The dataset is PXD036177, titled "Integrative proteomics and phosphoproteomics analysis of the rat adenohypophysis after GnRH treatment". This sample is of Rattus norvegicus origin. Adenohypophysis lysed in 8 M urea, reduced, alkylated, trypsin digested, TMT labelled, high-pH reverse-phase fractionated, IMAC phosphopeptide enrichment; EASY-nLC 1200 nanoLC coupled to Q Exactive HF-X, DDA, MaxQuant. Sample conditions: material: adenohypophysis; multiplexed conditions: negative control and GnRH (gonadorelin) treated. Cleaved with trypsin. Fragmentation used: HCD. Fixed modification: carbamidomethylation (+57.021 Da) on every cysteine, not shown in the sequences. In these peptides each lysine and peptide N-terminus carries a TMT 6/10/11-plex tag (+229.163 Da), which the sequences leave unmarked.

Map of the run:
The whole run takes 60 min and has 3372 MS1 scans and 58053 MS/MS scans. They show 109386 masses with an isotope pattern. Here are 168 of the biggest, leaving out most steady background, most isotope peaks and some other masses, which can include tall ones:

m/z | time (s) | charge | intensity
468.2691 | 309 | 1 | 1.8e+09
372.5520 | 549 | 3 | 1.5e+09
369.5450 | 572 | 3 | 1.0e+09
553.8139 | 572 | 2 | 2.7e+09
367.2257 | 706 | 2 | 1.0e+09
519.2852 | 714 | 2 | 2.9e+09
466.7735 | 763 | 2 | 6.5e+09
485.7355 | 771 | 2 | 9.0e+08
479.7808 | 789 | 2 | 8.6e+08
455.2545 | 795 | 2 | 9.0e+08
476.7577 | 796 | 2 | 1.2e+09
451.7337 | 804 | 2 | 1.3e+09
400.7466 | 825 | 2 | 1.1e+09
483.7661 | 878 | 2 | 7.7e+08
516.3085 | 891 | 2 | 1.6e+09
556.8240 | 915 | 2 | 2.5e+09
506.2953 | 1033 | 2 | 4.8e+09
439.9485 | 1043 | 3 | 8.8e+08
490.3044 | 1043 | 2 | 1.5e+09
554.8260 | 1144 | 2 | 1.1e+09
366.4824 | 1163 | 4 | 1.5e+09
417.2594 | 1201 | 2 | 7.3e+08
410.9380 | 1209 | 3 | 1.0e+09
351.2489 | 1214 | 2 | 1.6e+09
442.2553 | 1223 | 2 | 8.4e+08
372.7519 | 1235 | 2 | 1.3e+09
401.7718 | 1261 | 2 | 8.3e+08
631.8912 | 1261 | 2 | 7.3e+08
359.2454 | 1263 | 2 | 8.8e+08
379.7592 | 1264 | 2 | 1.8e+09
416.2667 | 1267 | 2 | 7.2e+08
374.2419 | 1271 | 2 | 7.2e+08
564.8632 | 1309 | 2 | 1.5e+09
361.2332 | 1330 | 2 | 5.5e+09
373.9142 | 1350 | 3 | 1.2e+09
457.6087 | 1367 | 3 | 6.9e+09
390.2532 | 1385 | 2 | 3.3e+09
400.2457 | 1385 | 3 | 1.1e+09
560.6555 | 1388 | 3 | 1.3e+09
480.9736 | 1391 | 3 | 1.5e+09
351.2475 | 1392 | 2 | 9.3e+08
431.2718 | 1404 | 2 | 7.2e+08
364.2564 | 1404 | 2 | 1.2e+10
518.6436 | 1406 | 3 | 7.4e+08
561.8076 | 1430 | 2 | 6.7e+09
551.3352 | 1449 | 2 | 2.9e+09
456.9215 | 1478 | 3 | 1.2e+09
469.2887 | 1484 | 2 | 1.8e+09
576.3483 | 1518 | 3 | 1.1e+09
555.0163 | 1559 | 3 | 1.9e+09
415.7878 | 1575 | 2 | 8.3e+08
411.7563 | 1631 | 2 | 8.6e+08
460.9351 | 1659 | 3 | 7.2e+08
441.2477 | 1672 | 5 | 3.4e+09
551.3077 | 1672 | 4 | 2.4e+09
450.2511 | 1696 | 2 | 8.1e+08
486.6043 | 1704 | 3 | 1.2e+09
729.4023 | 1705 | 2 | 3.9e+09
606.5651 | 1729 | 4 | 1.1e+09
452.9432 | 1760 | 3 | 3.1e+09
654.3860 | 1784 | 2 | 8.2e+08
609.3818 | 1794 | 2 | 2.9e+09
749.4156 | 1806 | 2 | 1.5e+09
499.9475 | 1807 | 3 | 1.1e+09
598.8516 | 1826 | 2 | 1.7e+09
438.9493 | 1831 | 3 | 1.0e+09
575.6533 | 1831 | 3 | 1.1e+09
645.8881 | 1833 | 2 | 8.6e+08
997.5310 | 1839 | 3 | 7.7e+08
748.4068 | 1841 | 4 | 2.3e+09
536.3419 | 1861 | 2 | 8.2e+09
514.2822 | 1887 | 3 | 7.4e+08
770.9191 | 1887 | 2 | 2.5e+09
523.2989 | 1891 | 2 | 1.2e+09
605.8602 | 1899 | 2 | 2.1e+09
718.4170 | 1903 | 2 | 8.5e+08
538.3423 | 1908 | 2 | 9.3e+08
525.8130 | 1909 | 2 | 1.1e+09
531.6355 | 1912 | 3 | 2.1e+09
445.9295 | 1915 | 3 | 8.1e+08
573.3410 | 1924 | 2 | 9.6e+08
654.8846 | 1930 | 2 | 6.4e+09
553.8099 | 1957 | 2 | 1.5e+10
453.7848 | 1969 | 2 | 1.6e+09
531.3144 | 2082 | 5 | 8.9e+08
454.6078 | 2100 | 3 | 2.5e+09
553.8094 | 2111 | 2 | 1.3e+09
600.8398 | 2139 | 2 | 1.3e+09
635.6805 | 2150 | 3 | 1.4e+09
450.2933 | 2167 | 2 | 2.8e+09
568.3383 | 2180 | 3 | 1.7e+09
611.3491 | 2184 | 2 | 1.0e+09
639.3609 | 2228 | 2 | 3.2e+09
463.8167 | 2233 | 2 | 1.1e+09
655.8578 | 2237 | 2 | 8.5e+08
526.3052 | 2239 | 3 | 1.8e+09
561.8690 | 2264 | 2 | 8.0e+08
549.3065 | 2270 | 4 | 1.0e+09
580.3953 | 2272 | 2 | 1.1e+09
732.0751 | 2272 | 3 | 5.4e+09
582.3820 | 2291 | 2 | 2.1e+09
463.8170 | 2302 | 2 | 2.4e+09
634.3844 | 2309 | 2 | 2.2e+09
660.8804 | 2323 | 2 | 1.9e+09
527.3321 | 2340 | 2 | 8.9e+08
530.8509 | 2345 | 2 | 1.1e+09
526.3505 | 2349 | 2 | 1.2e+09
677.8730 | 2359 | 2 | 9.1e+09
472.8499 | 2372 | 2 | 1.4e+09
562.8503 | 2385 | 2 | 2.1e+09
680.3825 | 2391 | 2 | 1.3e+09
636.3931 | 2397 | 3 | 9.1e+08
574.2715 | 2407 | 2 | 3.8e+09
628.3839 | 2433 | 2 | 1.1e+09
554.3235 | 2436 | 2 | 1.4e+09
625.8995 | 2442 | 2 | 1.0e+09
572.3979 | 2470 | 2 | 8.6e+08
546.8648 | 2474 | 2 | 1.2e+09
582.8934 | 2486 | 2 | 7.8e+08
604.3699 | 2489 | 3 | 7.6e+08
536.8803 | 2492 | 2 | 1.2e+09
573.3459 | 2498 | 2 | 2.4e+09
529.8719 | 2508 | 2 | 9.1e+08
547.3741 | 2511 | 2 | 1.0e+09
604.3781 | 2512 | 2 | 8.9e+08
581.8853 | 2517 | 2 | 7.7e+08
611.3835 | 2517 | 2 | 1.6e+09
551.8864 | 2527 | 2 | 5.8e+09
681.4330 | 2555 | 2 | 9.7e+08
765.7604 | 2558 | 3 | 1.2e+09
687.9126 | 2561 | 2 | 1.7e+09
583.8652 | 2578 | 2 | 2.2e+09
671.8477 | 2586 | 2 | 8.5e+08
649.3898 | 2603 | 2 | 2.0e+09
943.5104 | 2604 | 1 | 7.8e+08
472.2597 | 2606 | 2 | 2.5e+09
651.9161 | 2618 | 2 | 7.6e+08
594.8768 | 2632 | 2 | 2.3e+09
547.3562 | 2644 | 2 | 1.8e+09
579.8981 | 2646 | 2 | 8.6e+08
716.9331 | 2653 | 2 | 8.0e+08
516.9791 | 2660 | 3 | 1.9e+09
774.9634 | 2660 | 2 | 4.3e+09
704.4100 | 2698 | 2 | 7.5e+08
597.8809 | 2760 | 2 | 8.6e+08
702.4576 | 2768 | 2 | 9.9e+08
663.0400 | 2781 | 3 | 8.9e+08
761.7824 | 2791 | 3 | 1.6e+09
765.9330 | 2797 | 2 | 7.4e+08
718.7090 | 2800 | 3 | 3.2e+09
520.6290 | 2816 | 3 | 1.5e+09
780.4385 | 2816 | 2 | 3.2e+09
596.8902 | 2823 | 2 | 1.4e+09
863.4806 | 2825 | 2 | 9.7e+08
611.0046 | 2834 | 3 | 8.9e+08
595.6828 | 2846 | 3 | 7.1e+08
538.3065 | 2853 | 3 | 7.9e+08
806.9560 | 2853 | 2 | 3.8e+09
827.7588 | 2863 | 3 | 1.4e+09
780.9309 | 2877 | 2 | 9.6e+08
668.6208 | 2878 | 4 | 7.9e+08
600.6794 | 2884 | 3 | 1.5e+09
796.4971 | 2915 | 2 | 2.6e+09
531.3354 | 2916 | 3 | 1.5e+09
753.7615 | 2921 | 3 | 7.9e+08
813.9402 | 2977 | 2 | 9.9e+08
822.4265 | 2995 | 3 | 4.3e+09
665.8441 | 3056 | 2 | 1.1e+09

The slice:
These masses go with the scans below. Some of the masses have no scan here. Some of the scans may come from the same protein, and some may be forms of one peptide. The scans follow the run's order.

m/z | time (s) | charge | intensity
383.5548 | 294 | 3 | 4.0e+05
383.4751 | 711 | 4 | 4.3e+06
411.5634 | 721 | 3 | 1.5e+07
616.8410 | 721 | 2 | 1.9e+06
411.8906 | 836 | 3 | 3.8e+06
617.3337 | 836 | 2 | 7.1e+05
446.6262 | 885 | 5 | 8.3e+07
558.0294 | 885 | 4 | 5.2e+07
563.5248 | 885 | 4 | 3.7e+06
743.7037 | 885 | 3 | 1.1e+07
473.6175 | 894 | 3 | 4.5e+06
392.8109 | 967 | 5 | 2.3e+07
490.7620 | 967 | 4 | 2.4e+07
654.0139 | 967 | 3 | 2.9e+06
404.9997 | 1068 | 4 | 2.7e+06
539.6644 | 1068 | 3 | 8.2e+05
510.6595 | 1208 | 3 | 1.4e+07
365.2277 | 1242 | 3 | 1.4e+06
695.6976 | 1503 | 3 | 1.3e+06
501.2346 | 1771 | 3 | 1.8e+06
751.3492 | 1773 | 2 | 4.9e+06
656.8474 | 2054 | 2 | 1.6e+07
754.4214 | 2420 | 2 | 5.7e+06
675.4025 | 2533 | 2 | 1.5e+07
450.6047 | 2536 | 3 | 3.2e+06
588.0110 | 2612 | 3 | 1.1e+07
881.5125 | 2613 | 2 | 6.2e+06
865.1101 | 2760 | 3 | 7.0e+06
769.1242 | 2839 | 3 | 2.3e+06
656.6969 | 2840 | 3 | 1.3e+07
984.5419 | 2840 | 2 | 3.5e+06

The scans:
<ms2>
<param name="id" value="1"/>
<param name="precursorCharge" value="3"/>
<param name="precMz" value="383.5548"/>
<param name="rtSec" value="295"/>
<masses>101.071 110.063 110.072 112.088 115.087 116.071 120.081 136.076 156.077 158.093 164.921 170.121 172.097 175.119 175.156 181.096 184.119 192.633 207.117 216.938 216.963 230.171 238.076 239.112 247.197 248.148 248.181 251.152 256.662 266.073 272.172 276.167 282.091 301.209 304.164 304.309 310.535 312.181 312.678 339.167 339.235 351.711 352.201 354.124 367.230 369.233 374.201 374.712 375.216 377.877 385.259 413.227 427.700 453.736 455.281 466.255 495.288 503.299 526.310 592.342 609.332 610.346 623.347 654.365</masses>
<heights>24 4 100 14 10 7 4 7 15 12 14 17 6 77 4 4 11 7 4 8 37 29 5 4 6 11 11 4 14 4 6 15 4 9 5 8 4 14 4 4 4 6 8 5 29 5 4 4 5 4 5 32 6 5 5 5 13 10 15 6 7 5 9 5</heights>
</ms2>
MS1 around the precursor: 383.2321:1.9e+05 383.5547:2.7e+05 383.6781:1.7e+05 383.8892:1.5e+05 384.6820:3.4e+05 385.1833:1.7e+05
Best candidate: HQQIHTR - firm, 99%
Source protein: Zinc finger protein 612 (Predicted), isoform CRA_a (Zfp612_predicted, A6IZ50)
Marked peaks: 175.119: y(1), 276.167: y(2), 413.227: y(3), 207.117: y(3)^2+, 526.310: y(4), 654.365: y(5), 367.230: b(1), 184.119: b(1)^2+, 495.288: b(2), 248.148: b(2)^2+, 623.347: b(3), 312.181: b(3)^2+, 158.093: y(1)-NH3, 339.235: a(1), 377.877: prec-NH3^3+, 239.112: int HT, 251.152: int IH, 352.201: int IHT, 101.071: Imm-Q, 110.072: Imm-H, 112.088: Imm-R-NH3, 230.171: tag ion

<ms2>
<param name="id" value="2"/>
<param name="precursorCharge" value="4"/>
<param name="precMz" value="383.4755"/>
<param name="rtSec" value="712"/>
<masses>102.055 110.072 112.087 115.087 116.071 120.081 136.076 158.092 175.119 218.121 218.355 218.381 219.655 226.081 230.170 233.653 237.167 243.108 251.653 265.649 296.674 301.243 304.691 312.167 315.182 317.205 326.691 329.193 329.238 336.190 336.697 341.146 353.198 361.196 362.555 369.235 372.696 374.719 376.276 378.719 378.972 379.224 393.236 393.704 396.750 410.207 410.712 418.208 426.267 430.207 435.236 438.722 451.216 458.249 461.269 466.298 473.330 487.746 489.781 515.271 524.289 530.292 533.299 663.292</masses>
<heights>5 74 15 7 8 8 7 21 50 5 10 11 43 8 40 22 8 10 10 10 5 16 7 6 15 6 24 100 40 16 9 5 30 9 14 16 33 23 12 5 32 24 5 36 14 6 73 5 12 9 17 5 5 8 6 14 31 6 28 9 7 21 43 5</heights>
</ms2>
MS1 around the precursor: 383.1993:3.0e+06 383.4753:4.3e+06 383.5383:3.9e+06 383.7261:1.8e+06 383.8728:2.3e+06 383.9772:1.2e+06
Best candidate: VHSGEKPYR - firm, 99%
Source protein: a variant or close relative of Zinc finger protein 612 (Predicted), isoform CRA_a (Zfp612_predicted, A6IZ50)
Marked peaks: 175.119: y(1), 435.236: y(3), 218.121: y(3)^2+, 396.750: y(4)^2+, 461.269: y(5)^2+, 489.781: y(6)^2+, 533.299: y(7)^2+, 329.238: b(1), 466.298: b(2), 233.653: b(2)^2+, 158.092: y(1)-NH3, 418.208: y(3)-NH3, 524.289: y(7)-H2O^2+, 296.674: b(4)-H2O^2+, 361.196: b(5)-H2O^2+, 301.243: a(1), 378.972: prec-H2O^4+, 102.055: Imm-E, 110.072: Imm-H, 112.087: Imm-R-NH3, 136.076: Imm-Y, 230.170: tag ion, 379.224: prec-H2O^4+ M+1

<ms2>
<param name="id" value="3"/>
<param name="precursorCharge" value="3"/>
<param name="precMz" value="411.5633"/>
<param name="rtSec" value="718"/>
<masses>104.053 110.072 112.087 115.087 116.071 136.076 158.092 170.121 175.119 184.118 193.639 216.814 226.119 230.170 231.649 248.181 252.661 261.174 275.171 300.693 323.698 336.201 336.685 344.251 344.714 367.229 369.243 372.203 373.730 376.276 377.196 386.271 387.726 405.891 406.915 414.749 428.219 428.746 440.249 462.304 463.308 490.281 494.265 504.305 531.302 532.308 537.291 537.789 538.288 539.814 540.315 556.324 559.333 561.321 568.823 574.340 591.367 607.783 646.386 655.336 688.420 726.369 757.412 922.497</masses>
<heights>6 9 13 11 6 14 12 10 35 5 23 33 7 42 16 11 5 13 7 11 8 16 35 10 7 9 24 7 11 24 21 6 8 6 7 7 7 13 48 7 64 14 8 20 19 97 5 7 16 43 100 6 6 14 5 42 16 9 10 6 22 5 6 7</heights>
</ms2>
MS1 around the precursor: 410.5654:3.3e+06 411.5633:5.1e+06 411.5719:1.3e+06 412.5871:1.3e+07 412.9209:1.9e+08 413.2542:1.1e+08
Best candidate: RGNDAIMAR - firm, 99%
Source protein: Cytoplasmic aconitate hydratase (Aco1, Q63270)
Marked peaks: 175.119: y(1), 377.196: y(3), 490.281: y(4), 561.321: y(5), 226.119: y(6)^3+, 386.271: b(1), 193.639: b(1)^2+, 336.685: b(4)^2+, 372.203: b(5)^2+, 428.746: b(6)^2+, 494.265: b(7)^2+, 158.092: y(1)-NH3, 540.315: b(3)-NH3, 655.336: b(4)-NH3, 726.369: b(5)-NH3, 405.891: prec-NH3^3+, 104.053: Imm-M, 112.087: Imm-R-NH3, 230.170: tag ion

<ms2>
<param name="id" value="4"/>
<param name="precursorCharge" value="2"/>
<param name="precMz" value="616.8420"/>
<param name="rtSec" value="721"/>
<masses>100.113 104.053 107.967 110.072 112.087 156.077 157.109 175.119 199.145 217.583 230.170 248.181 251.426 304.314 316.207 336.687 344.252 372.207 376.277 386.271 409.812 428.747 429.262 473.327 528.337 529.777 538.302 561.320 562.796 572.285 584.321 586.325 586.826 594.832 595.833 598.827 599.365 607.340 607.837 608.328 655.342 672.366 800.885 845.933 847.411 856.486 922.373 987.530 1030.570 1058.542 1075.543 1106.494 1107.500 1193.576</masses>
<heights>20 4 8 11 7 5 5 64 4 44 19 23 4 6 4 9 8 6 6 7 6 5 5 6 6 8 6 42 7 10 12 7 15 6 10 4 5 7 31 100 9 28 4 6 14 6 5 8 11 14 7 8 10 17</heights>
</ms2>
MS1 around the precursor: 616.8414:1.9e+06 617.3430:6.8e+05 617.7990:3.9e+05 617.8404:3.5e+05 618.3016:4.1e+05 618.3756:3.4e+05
The same neutral mass as scan 3, at another charge and at about the same time. Shared peaks include that scan's b(1), b(4)^2+, b(5)^2+, b(6)^2+, y(1) and y(5).
Best candidate: RGNDAIMAR - good, 95%
Source protein: Cytoplasmic aconitate hydratase (Aco1, Q63270)
Marked peaks: 175.119: y(1), 561.320: y(5), 847.411: y(8), 386.271: b(1), 672.366: b(4), 336.687: b(4)^2+, 372.207: b(5)^2+, 856.486: b(6), 428.747: b(6)^2+, 987.530: b(7), 157.109: y(1)-H2O, 655.342: b(4)-NH3, 607.837: prec-H2O^2+, 608.328: prec-NH3^2+, 104.053: Imm-M, 112.087: Imm-R-NH3, 230.170: tag ion

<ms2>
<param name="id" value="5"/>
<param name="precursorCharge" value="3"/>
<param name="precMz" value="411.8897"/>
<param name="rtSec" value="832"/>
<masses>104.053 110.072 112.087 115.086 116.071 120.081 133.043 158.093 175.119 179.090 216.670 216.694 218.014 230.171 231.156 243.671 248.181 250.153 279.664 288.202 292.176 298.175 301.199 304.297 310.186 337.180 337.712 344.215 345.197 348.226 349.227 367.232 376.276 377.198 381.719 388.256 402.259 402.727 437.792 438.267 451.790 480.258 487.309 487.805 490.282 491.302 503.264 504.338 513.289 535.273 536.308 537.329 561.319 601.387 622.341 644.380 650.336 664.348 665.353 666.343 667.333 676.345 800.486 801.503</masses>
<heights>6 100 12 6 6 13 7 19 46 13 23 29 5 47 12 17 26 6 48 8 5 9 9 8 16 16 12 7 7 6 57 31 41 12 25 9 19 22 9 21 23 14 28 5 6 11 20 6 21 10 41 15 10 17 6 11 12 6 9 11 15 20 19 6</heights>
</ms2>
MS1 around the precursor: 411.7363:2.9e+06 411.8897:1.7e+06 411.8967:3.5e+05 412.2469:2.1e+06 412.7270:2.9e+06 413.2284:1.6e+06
Compared with scan 4, this peptide measures about 0.98 Da heavier. The peaks in common include that scan's y(1) and y(5). Moved by the same mass, divided by the ion's charge: that scan's b(4)^2+ to 337.180.
Best candidate: RGN[Deamidated]DAIMAR - firm, 98%
Source protein: Cytoplasmic aconitate hydratase (Aco1, Q63270)
Marked peaks: 175.119: y(1), 377.198: y(3), 490.282: y(4), 561.319: y(5), 676.345: y(6), 279.664: b(3)^2+, 337.180: b(4)^2+, 158.093: y(1)-NH3, 104.053: Imm-M, 112.087: Imm-R-NH3, 230.171: tag ion

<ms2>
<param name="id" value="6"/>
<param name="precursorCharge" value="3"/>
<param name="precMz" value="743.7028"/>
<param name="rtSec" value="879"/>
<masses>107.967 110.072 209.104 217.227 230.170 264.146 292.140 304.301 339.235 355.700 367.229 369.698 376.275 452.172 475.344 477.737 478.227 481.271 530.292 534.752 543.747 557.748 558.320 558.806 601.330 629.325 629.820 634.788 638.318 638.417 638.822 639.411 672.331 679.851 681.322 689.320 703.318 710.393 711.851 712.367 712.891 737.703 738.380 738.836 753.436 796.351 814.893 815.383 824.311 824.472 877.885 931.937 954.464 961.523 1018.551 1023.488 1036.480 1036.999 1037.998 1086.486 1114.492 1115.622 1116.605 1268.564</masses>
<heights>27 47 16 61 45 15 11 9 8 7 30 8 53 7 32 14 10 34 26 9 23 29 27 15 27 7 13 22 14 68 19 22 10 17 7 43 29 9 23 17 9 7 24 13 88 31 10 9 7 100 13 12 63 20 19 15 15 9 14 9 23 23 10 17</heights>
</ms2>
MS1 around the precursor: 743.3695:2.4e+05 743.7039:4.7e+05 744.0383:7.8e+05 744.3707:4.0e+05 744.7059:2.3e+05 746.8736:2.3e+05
Best candidate: HYAHTDCPGHADYVK - firm, 99%
Source protein: Elongation factor Tu, mitochondrial (Tufm, P85834)
Marked peaks: 376.275: y(1), 475.344: y(2), 753.436: y(4), 824.472: y(5), 961.523: y(6), 481.271: y(6)^2+, 1018.551: y(7), 638.318: y(9)^2+, 814.893: y(12)^2+, 931.937: y(14)^2+, 367.229: b(1), 530.292: b(2), 601.330: b(3), 738.380: b(4), 369.698: b(4)^2+, 954.464: b(6), 477.737: b(6)^2+, 1114.492: b(7), 557.748: b(7)^2+, 1268.564: b(9), 634.788: b(9)^2+, 703.318: b(10)^2+, 738.836: b(11)^2+, 796.351: b(12)^2+, 877.885: b(13)^2+, 339.235: a(1), 710.393: a(4), 737.703: prec-H2O^3+, 209.104: int AH, 292.140: int PGH, 452.172: int CPGH, 110.072: Imm-H, 230.170: tag ion, 638.822: y(9)^2+ M+1

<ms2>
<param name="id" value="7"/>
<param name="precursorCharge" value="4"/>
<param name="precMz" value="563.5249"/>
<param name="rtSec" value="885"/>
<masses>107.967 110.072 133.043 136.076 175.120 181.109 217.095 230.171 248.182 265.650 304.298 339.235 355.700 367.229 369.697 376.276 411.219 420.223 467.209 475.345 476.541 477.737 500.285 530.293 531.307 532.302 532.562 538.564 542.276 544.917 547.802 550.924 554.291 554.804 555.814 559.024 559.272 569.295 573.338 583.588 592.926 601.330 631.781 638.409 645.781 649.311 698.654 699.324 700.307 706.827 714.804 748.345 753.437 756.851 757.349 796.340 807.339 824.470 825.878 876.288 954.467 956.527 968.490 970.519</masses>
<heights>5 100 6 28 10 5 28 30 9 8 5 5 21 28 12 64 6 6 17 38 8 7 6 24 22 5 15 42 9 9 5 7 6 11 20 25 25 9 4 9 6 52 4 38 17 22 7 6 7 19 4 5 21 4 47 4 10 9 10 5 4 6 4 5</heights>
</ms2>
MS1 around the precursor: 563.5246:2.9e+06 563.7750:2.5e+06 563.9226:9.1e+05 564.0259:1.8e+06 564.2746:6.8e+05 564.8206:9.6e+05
Best candidate: no reliable match

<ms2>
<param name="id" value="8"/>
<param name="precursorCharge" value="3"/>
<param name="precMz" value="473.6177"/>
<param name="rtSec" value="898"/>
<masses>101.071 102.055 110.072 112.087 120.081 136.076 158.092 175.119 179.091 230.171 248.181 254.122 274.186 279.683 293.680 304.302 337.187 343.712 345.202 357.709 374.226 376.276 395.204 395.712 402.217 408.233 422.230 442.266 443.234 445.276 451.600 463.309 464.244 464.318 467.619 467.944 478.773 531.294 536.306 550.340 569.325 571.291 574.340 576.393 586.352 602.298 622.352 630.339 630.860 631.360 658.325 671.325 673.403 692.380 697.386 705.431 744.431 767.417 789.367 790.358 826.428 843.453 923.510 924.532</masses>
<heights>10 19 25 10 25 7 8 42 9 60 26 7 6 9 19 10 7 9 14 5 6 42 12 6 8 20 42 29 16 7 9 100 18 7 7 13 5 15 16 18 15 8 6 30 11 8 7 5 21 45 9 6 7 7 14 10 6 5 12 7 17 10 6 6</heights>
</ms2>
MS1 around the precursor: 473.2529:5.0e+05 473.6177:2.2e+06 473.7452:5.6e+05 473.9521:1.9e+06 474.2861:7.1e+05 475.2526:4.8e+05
Best candidate: RAEQEISK - firm, 99%
Source protein: NADH dehydrogenase [ubiquinone] 1 alpha subcomplex assembly factor 4 (Ndufaf4, Q9NQR8)
Marked peaks: 376.276: y(1), 463.309: y(2), 576.393: y(3), 705.431: y(4), 586.352: b(3), 293.680: b(3)^2+, 357.709: b(4)^2+, 843.453: b(5), 422.230: b(5)^2+, 478.773: b(6)^2+, 569.325: b(3)-NH3, 697.386: b(4)-NH3, 826.428: b(5)-NH3, 467.619: prec-H2O^3+, 467.944: prec-NH3^3+, 101.071: Imm-Q, 102.055: Imm-E, 112.087: Imm-R-NH3, 230.171: tag ion

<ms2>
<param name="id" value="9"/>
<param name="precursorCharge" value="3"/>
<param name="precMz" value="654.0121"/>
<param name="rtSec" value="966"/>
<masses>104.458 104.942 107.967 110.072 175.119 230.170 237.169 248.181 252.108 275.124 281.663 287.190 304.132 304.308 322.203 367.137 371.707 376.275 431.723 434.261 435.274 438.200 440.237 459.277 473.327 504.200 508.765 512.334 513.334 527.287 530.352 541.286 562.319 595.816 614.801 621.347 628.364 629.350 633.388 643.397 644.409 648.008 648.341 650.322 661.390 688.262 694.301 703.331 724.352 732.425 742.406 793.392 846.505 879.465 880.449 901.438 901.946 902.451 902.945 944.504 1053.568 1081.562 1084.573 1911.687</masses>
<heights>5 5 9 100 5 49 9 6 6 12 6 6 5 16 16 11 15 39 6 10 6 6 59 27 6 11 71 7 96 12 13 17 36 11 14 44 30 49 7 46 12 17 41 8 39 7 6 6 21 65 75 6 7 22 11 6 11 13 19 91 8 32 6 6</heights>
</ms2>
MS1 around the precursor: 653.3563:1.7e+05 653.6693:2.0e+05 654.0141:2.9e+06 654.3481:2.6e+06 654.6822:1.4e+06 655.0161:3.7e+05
Best candidate: GFQVAPDHHNDHK - firm, 99%
Source protein: Cytoplasmic aconitate hydratase (Aco1, Q63270)
Marked peaks: 376.275: y(1), 513.334: y(2), 628.364: y(3), 742.406: y(4), 371.707: y(4)^2+, 879.465: y(5), 440.237: y(5)^2+, 508.765: y(6)^2+, 614.801: y(8)^2+, 650.322: y(9)^2+, 287.190: b(1), 434.261: b(2), 562.319: b(3), 661.390: b(4), 732.425: b(5), 944.504: b(7), 1081.562: b(8), 541.286: b(8)^2+, 724.352: b(11)^2+, 431.723: y(5)-NH3^2+, 1053.568: a(8), 648.008: prec-H2O^3+, 648.341: prec-NH3^3+, 252.108: int HN, 275.124: int HH, 367.137: int HND, 110.072: Imm-H, 230.170: tag ion

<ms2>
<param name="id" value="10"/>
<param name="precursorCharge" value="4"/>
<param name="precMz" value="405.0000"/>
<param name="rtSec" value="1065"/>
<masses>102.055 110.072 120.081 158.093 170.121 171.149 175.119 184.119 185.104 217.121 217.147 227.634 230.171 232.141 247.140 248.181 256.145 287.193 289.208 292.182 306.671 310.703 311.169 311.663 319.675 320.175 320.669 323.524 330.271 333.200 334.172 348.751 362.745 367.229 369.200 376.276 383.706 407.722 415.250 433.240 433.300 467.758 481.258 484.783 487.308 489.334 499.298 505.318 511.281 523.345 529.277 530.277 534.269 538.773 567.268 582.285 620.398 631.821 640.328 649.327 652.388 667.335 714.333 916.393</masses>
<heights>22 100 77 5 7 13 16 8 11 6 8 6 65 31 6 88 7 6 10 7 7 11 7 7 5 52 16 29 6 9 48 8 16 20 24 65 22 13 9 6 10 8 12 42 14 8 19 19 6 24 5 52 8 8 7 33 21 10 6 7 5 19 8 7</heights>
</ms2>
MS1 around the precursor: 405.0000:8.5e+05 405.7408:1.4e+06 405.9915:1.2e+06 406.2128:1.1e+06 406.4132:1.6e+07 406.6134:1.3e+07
Best candidate: HSGEKPFK - firm, 99%
Source protein: a variant or close relative of Zinc finger protein 612 (Predicted), isoform CRA_a (Zfp612_predicted, A6IZ50)
Marked peaks: 376.276: y(1), 523.345: y(2), 620.398: y(3), 310.703: y(3)^2+, 489.334: y(4)^2+, 367.229: b(1), 184.119: b(1)^2+, 227.634: b(2)^2+, 511.281: b(3), 256.145: b(3)^2+, 640.328: b(4), 320.669: b(4)^2+, 499.298: b(5)^2+, 333.200: b(5)^3+, 247.140: b(3)-H2O^2+, 311.663: b(4)-H2O^2+, 102.055: Imm-E, 110.072: Imm-H, 120.081: Imm-F, 230.171: tag ion

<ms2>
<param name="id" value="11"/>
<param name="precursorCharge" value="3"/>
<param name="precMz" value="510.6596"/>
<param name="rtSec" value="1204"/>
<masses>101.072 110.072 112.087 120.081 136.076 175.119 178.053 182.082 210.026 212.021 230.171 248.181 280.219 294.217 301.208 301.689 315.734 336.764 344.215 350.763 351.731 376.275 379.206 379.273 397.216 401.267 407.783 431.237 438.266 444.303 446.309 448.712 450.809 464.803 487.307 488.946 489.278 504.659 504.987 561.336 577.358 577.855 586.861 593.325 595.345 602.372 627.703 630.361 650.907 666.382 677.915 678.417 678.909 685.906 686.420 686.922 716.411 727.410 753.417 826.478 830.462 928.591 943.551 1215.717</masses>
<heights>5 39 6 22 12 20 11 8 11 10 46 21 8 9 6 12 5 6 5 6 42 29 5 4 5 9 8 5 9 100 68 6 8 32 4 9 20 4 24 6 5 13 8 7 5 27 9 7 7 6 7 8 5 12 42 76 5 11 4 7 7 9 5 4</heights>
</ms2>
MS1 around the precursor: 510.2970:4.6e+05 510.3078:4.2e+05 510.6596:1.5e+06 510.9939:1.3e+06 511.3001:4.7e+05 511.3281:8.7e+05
Best candidate: KLGGNPEK - firm, 99%
Source protein: Cytoplasmic aconitate hydratase (Aco1, Q63270)
Marked peaks: 376.275: y(1), 602.372: y(3), 301.689: y(3)^2+, 716.411: y(4), 830.462: y(6), 943.551: y(7), 294.217: b(1)^2+, 350.763: b(2)^2+, 379.273: b(3)^2+, 407.783: b(4)^2+, 928.591: b(5), 464.803: b(5)^2+, 577.855: b(7)^2+, 487.307: y(2)-H2O, 504.659: prec-H2O^3+, 504.987: prec-NH3^3+, 230.171: tag ion

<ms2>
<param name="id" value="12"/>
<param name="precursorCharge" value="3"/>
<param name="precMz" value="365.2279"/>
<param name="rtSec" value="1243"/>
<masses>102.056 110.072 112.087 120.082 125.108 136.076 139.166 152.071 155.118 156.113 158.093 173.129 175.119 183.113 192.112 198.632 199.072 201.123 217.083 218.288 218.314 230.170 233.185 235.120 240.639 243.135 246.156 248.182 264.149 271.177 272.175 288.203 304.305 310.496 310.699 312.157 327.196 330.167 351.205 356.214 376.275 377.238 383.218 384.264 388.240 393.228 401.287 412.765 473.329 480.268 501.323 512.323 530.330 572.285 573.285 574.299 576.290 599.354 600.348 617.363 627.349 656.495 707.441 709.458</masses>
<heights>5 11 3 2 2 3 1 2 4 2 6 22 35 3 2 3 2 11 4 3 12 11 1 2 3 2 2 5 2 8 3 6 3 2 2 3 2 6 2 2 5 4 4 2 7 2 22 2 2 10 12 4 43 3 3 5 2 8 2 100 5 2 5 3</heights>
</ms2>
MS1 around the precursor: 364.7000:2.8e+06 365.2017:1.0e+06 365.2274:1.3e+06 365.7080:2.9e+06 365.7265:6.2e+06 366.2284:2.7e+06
Best candidate: SALIPHAR - good, 85% or YSIGRLR - speculative, 10%
Source protein: a variant or close relative of Zinc finger protein 612 (Predicted), isoform CRA_a (Zfp612_predicted, A6IZ50)
Marked peaks, assuming the first: 175.119: y(1), 246.156: y(2), 383.218: y(3), 192.112: y(3)^2+, 480.268: y(4), 240.639: y(4)^2+, 388.240: b(2), 501.323: b(3), 158.093: y(1)-NH3, 473.329: a(3), 110.072: Imm-H, 112.087: Imm-R-NH3, 230.170: tag ion

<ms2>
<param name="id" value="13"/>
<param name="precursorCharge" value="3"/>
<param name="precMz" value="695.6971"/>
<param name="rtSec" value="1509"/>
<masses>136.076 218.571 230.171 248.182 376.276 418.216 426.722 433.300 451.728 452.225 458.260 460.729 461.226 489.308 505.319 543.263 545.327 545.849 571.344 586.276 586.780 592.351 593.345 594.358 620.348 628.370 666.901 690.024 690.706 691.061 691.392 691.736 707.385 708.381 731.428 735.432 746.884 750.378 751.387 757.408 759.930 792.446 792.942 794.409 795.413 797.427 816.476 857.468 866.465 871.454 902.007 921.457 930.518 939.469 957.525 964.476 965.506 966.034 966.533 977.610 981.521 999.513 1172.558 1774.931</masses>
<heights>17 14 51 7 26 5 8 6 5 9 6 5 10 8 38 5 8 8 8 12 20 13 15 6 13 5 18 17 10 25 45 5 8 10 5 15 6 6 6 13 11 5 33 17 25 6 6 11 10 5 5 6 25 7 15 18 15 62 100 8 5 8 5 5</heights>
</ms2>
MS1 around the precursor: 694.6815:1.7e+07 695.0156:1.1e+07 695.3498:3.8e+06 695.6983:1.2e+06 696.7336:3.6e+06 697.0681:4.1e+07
Best candidate: EKPFECNECGK - good, 90%
Source protein: Zinc finger protein 612 (Predicted), isoform CRA_a (Zfp612_predicted, A6IZ50)
Marked peaks: 376.276: y(1), 433.300: y(2), 545.327: b(5)^2+, 746.884: b(8)^2+, 690.024: prec-NH3^3+, 230.171: tag ion

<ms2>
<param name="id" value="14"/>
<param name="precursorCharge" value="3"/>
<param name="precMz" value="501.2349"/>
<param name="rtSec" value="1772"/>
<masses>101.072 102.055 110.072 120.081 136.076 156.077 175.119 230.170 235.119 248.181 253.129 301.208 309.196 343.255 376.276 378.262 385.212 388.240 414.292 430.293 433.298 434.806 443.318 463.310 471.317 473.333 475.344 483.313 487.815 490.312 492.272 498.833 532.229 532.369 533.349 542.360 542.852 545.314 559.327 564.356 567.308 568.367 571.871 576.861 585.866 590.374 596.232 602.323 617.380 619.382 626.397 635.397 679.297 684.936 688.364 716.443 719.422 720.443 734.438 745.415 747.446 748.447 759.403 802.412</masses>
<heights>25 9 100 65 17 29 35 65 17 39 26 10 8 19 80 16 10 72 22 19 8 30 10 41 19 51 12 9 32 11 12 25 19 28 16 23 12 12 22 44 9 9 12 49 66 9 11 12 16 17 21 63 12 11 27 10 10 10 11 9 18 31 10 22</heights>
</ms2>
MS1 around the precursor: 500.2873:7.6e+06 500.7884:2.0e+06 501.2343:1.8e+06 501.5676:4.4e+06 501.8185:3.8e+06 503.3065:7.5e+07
Best candidate: WGSQAFCNM[Oxidation]R - good, 90%
Source protein: Cytoplasmic aconitate hydratase (Aco1, Q63270)
Marked peaks: 175.119: y(1), 596.232: y(4), 688.364: b(4), 759.403: b(5), 532.229: y(4)-CH4SO, 679.297: y(5)-CH4SO, 101.072: Imm-Q, 120.081: Imm-F, 230.170: tag ion

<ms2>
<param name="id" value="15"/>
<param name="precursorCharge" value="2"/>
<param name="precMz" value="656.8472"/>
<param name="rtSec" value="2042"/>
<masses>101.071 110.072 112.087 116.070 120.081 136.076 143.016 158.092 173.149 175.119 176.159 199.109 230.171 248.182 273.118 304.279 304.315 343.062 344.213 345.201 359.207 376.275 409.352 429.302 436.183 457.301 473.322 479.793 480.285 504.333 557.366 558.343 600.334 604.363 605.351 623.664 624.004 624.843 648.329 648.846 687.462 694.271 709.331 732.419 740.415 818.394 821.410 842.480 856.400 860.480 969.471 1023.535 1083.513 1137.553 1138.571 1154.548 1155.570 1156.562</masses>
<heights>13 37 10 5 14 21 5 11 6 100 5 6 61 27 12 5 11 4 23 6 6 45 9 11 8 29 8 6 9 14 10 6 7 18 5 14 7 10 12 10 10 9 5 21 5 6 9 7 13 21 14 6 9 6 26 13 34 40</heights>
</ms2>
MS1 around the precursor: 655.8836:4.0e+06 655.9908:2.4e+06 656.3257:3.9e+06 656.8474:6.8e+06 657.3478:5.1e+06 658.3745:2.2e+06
Best candidate: NLFQQYDR - firm, 99%
Source protein: Peflin (Pef1, Q641Z8)
Marked peaks: 175.119: y(1), 709.331: y(5), 856.400: y(6), 969.471: y(7), 344.213: b(1), 457.301: b(2), 604.363: b(3), 732.419: b(4), 860.480: b(5), 1023.535: b(6), 1138.571: b(7), 158.092: y(1)-NH3, 273.118: y(2)-NH3, 436.183: y(3)-NH3, 842.480: b(5)-H2O, 429.302: a(2), 648.329: prec-NH3^2+, 101.071: Imm-Q, 112.087: Imm-R-NH3, 120.081: Imm-F, 136.076: Imm-Y, 230.171: tag ion

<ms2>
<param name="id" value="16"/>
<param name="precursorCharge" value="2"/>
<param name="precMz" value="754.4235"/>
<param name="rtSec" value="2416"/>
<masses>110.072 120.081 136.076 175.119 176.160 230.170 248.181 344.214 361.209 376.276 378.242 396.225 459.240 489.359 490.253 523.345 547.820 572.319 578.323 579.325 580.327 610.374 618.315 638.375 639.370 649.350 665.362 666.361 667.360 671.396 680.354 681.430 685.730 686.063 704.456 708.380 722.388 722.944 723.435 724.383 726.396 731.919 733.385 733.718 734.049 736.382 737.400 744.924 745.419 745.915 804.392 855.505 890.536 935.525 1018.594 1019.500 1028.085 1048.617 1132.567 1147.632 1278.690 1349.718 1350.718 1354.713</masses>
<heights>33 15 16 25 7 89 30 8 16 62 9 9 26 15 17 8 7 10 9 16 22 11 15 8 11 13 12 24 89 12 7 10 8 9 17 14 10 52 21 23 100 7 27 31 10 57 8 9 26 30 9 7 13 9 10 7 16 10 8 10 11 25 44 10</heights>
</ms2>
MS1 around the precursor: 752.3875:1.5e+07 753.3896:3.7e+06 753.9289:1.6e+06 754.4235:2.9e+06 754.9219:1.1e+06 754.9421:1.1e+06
Best candidate: MEQWSQLK - firm, 99%
Source protein: Activated RNA polymerase II transcriptional coactivator p15 (Sub1, Q63396)
Marked peaks: 376.276: y(1), 489.359: y(2), 704.456: y(4), 890.536: y(5), 1018.594: y(6), 1147.632: y(7), 361.209: b(1), 490.253: b(2), 618.315: b(3), 804.392: b(4), 1019.500: b(6), 1132.567: b(7), 344.214: y(4)-NH3^2+, 745.419: prec-H2O^2+, 745.915: prec-NH3^2+, 230.170: tag ion

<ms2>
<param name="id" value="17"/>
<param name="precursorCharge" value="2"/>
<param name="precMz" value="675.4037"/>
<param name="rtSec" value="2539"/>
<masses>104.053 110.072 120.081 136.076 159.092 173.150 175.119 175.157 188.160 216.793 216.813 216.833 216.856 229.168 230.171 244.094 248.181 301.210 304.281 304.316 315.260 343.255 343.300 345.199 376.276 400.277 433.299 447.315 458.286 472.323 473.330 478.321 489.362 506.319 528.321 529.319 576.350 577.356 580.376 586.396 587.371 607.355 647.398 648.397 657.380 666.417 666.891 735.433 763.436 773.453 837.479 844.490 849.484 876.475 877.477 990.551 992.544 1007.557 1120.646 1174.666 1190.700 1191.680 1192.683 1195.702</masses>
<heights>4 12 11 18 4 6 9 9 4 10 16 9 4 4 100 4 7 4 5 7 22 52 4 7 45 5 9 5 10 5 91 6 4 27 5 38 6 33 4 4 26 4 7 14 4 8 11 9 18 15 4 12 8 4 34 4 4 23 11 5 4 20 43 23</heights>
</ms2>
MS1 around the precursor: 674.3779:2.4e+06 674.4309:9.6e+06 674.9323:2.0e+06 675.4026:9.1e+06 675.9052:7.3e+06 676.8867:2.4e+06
Best candidate: LYAWNPK - firm, 99%
Source protein: Cytoplasmic aconitate hydratase (Aco1, Q63270)
Marked peaks: 376.276: y(1), 473.330: y(2), 587.371: y(3), 773.453: y(4), 844.490: y(5), 1007.557: y(6), 343.255: b(1), 506.319: b(2), 577.356: b(3), 763.436: b(4), 877.477: b(5), 315.260: a(1), 478.321: a(2), 849.484: a(5), 666.891: prec-NH3^2+, 136.076: Imm-Y, 159.092: Imm-W, 230.171: tag ion

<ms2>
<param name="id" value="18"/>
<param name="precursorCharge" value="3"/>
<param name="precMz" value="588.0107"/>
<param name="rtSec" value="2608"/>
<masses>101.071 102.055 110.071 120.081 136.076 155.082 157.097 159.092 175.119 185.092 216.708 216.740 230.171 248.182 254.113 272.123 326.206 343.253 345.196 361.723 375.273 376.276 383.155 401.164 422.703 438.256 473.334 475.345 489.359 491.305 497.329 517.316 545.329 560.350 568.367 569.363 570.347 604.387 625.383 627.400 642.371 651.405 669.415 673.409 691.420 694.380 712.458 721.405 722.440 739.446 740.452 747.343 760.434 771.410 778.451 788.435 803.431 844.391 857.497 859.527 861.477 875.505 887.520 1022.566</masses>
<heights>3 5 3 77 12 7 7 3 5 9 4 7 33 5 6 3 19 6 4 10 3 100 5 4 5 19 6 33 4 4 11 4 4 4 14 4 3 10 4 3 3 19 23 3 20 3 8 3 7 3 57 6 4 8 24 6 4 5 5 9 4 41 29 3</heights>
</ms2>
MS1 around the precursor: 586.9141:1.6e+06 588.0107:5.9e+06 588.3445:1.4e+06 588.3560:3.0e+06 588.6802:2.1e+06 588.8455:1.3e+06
Best candidate: GPLATAFPSSEVK - firm, 99%
Source protein: Centromere/kinetochore protein zw10 homolog (Zw10, Q4V8C2)
Marked peaks: 376.276: y(1), 475.345: y(2), 604.387: y(3), 691.420: y(4), 778.451: y(5), 875.505: y(6), 438.256: y(6)^2+, 1022.566: y(7), 497.329: b(3), 568.367: b(4), 669.415: b(5), 740.452: b(6), 887.520: b(7), 673.409: y(4)-H2O, 857.497: y(6)-H2O, 651.405: b(5)-H2O, 722.440: b(6)-H2O, 712.458: a(6), 859.527: a(7), 157.097: int PS-CO, 185.092: int PS, 254.113: int PSS-H2O, 272.123: int PSS, 401.164: int PSSE, 102.055: Imm-E, 120.081: Imm-F, 230.171: tag ion

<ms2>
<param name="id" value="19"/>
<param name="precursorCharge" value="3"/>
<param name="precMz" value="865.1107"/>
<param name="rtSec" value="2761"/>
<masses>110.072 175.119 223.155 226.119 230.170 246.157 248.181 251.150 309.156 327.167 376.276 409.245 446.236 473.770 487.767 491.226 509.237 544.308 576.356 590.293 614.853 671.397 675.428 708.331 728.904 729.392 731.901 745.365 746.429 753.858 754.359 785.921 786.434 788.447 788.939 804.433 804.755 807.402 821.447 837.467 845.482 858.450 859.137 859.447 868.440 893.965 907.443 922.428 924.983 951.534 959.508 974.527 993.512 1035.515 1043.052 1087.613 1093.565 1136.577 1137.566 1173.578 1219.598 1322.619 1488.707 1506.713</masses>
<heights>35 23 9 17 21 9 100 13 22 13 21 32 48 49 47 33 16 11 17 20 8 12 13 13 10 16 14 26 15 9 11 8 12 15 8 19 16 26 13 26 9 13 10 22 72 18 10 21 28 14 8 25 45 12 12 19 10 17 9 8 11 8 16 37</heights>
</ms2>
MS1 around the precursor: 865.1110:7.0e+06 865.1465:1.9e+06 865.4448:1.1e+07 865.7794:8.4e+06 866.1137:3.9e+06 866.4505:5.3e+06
Best candidate: Q[Ammonia-loss]APQTVHLPSGETLDVFDAAER - speculative, 35% or QAPQ[Ammonia-loss]TVHLPSGETLDVFDAAER - speculative, 35%
Source protein: Cytoplasmic aconitate hydratase (Aco1, Q63270), if the peptide is right
Marked peaks, assuming the first: 175.119: y(1), 446.236: y(4), 708.331: y(6), 807.402: y(7), 922.428: y(8), 1035.515: y(9), 1322.619: y(12), 1506.713: y(14), 753.858: y(14)^2+, 837.467: b(6), 974.527: b(7), 487.767: b(7)^2+, 1087.613: b(8), 544.308: b(8)^2+, 893.965: b(15)^2+, 1488.707: y(14)-H2O, 309.156: int PQT-H2O, 327.167: int PQT, 110.072: Imm-H, 230.170: tag ion, 754.359: y(14)^2+ M+1

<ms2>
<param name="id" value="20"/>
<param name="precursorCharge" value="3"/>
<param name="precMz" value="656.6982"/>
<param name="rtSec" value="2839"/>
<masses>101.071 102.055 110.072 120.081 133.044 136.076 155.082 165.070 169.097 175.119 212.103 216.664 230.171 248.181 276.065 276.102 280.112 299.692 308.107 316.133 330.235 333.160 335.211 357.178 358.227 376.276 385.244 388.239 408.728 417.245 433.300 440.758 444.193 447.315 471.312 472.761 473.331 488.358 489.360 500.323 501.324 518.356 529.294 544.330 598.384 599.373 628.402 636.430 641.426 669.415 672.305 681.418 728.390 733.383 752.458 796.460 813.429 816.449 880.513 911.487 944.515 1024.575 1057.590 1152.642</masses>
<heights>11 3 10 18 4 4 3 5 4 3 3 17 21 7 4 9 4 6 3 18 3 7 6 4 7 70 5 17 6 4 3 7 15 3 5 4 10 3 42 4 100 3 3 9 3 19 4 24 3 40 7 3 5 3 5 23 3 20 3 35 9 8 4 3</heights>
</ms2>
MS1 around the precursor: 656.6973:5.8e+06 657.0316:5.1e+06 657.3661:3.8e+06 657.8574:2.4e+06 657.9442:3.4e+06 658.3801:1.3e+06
Best candidate: SAIPAM[Oxidation]QLDCFIK - firm, 99%
Source protein: Peflin (Pef1, Q641Z8)
Marked peaks: 376.276: y(1), 489.360: y(2), 636.430: y(3), 796.460: y(4), 911.487: y(5), 1024.575: y(6), 388.239: b(2), 501.324: b(3), 669.415: b(5), 816.449: b(6), 944.515: b(7), 1057.590: b(8), 880.513: b(7)-CH4SO, 473.331: a(3), 169.097: int PA, 276.065: int DC, 276.102: int M[Oxidation]Q, 280.112: int CF-CO, 308.107: int CF, 316.133: int PAM[Oxidation], 357.178: int QLD, 444.193: int PAM[Oxidation]Q, 672.305: int PAM[Oxidation]QLD, 101.071: Imm-Q, 120.081: Imm-F, 133.044: Imm-C(cam), 230.171: tag ion

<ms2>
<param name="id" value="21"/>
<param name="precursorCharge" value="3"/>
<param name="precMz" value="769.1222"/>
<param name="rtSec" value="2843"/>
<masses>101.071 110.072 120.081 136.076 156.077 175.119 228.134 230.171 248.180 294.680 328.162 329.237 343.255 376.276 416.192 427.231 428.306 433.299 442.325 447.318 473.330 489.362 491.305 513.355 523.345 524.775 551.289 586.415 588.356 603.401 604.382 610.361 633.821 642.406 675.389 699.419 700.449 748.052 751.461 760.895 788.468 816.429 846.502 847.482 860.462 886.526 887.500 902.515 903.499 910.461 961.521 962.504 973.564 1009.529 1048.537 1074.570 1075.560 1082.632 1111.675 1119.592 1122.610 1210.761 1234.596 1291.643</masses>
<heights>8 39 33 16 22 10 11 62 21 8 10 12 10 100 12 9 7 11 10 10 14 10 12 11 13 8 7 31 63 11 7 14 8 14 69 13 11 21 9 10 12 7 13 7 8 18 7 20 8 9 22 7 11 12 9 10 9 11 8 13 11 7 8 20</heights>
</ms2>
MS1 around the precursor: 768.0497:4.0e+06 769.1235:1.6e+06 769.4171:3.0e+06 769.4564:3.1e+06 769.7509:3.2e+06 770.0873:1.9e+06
Best candidate: NQLSTLPVHLCNLPLK - good, 90%
Source protein: Leucine rich repeats and calponin homology domain containing 3 (Lrch3, D3ZWD1)
Marked peaks: 376.276: y(1), 489.362: y(2), 586.415: y(3), 973.564: y(6), 886.526: b(6), 1082.632: b(8), 610.361: b(9)^2+, 860.462: b(13)^2+, 101.071: Imm-Q, 110.072: Imm-H, 230.171: tag ion

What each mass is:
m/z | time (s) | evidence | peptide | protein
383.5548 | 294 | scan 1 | HQQIHTR | Zinc finger protein 612 (Predicted), isoform CRA_a (A6IZ50)
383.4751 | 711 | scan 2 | VHSGEKPYR | a variant or close relative of Zinc finger protein 612 (Predicted), isoform CRA_a (A6IZ50)
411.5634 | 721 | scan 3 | RGNDAIMAR | Aco1
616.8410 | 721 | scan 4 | RGNDAIMAR | Aco1
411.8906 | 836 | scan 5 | RGN[Deamidated]DAIMAR | Aco1
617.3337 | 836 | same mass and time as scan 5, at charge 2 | RGN[Deamidated]DAIMAR | Aco1
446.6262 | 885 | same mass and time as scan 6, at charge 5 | HYAHTDCPGHADYVK | Tufm
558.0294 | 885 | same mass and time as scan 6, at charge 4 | HYAHTDCPGHADYVK | Tufm
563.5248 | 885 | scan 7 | not assigned | -
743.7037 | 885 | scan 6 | HYAHTDCPGHADYVK | Tufm
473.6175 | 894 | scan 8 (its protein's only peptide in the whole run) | RAEQEISK | Ndufaf4 (rests on one peptide)
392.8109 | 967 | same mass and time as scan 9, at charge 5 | GFQVAPDHHNDHK | Aco1
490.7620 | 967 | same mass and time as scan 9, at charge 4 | GFQVAPDHHNDHK | Aco1
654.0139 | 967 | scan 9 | GFQVAPDHHNDHK | Aco1
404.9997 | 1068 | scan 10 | HSGEKPFK | a variant or close relative of Zinc finger protein 612 (Predicted), isoform CRA_a (A6IZ50)
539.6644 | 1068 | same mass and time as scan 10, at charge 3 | HSGEKPFK | a variant or close relative of Zinc finger protein 612 (Predicted), isoform CRA_a (A6IZ50)
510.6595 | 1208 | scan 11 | KLGGNPEK | Aco1
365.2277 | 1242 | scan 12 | SALIPHAR | a variant or close relative of Zinc finger protein 612 (Predicted), isoform CRA_a (A6IZ50)
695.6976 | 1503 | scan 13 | EKPFECNECGK | Zinc finger protein 612 (Predicted), isoform CRA_a (A6IZ50)
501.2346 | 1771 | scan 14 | WGSQAFCNM[Oxidation]R | Aco1
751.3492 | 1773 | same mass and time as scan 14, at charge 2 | WGSQAFCNM[Oxidation]R | Aco1
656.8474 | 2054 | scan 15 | NLFQQYDR | Pef1
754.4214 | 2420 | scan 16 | MEQWSQLK | Sub1
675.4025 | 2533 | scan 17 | LYAWNPK | Aco1
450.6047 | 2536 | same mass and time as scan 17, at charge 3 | LYAWNPK | Aco1
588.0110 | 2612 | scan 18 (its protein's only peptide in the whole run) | GPLATAFPSSEVK | Zw10 (rests on one peptide)
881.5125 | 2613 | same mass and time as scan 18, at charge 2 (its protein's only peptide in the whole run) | GPLATAFPSSEVK | Zw10 (rests on one peptide)
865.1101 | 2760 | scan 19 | Q[Ammonia-loss]APQTVHLPSGETLDVFDAAER (only a guess) | Aco1, if the peptide is right
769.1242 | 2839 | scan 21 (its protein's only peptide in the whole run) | NQLSTLPVHLCNLPLK | Lrch3 (rests on one peptide)
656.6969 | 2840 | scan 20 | SAIPAM[Oxidation]QLDCFIK | Pef1
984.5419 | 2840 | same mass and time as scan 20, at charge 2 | SAIPAM[Oxidation]QLDCFIK | Pef1

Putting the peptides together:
- Scans 1, 2, 10, 12 and 13: 5 peptides of Zinc finger protein 612 (Predicted), isoform CRA_a (Zfp612_predicted, A6IZ50) or of its close relatives.
- Scans 3, 4, 5, 9, 11, 14 and 17: 5 peptides of Cytoplasmic aconitate hydratase (Aco1, Q63270). These scans cover residues 106-113, 159-168, 401-413, 633-639 and 713-721 of its 889 residues. Scan 19 may belong here too.
- Scans 15 and 20: 2 peptides of Peflin (Pef1, Q641Z8). These scans cover residues 187-194 and 232-244 of its 283 residues.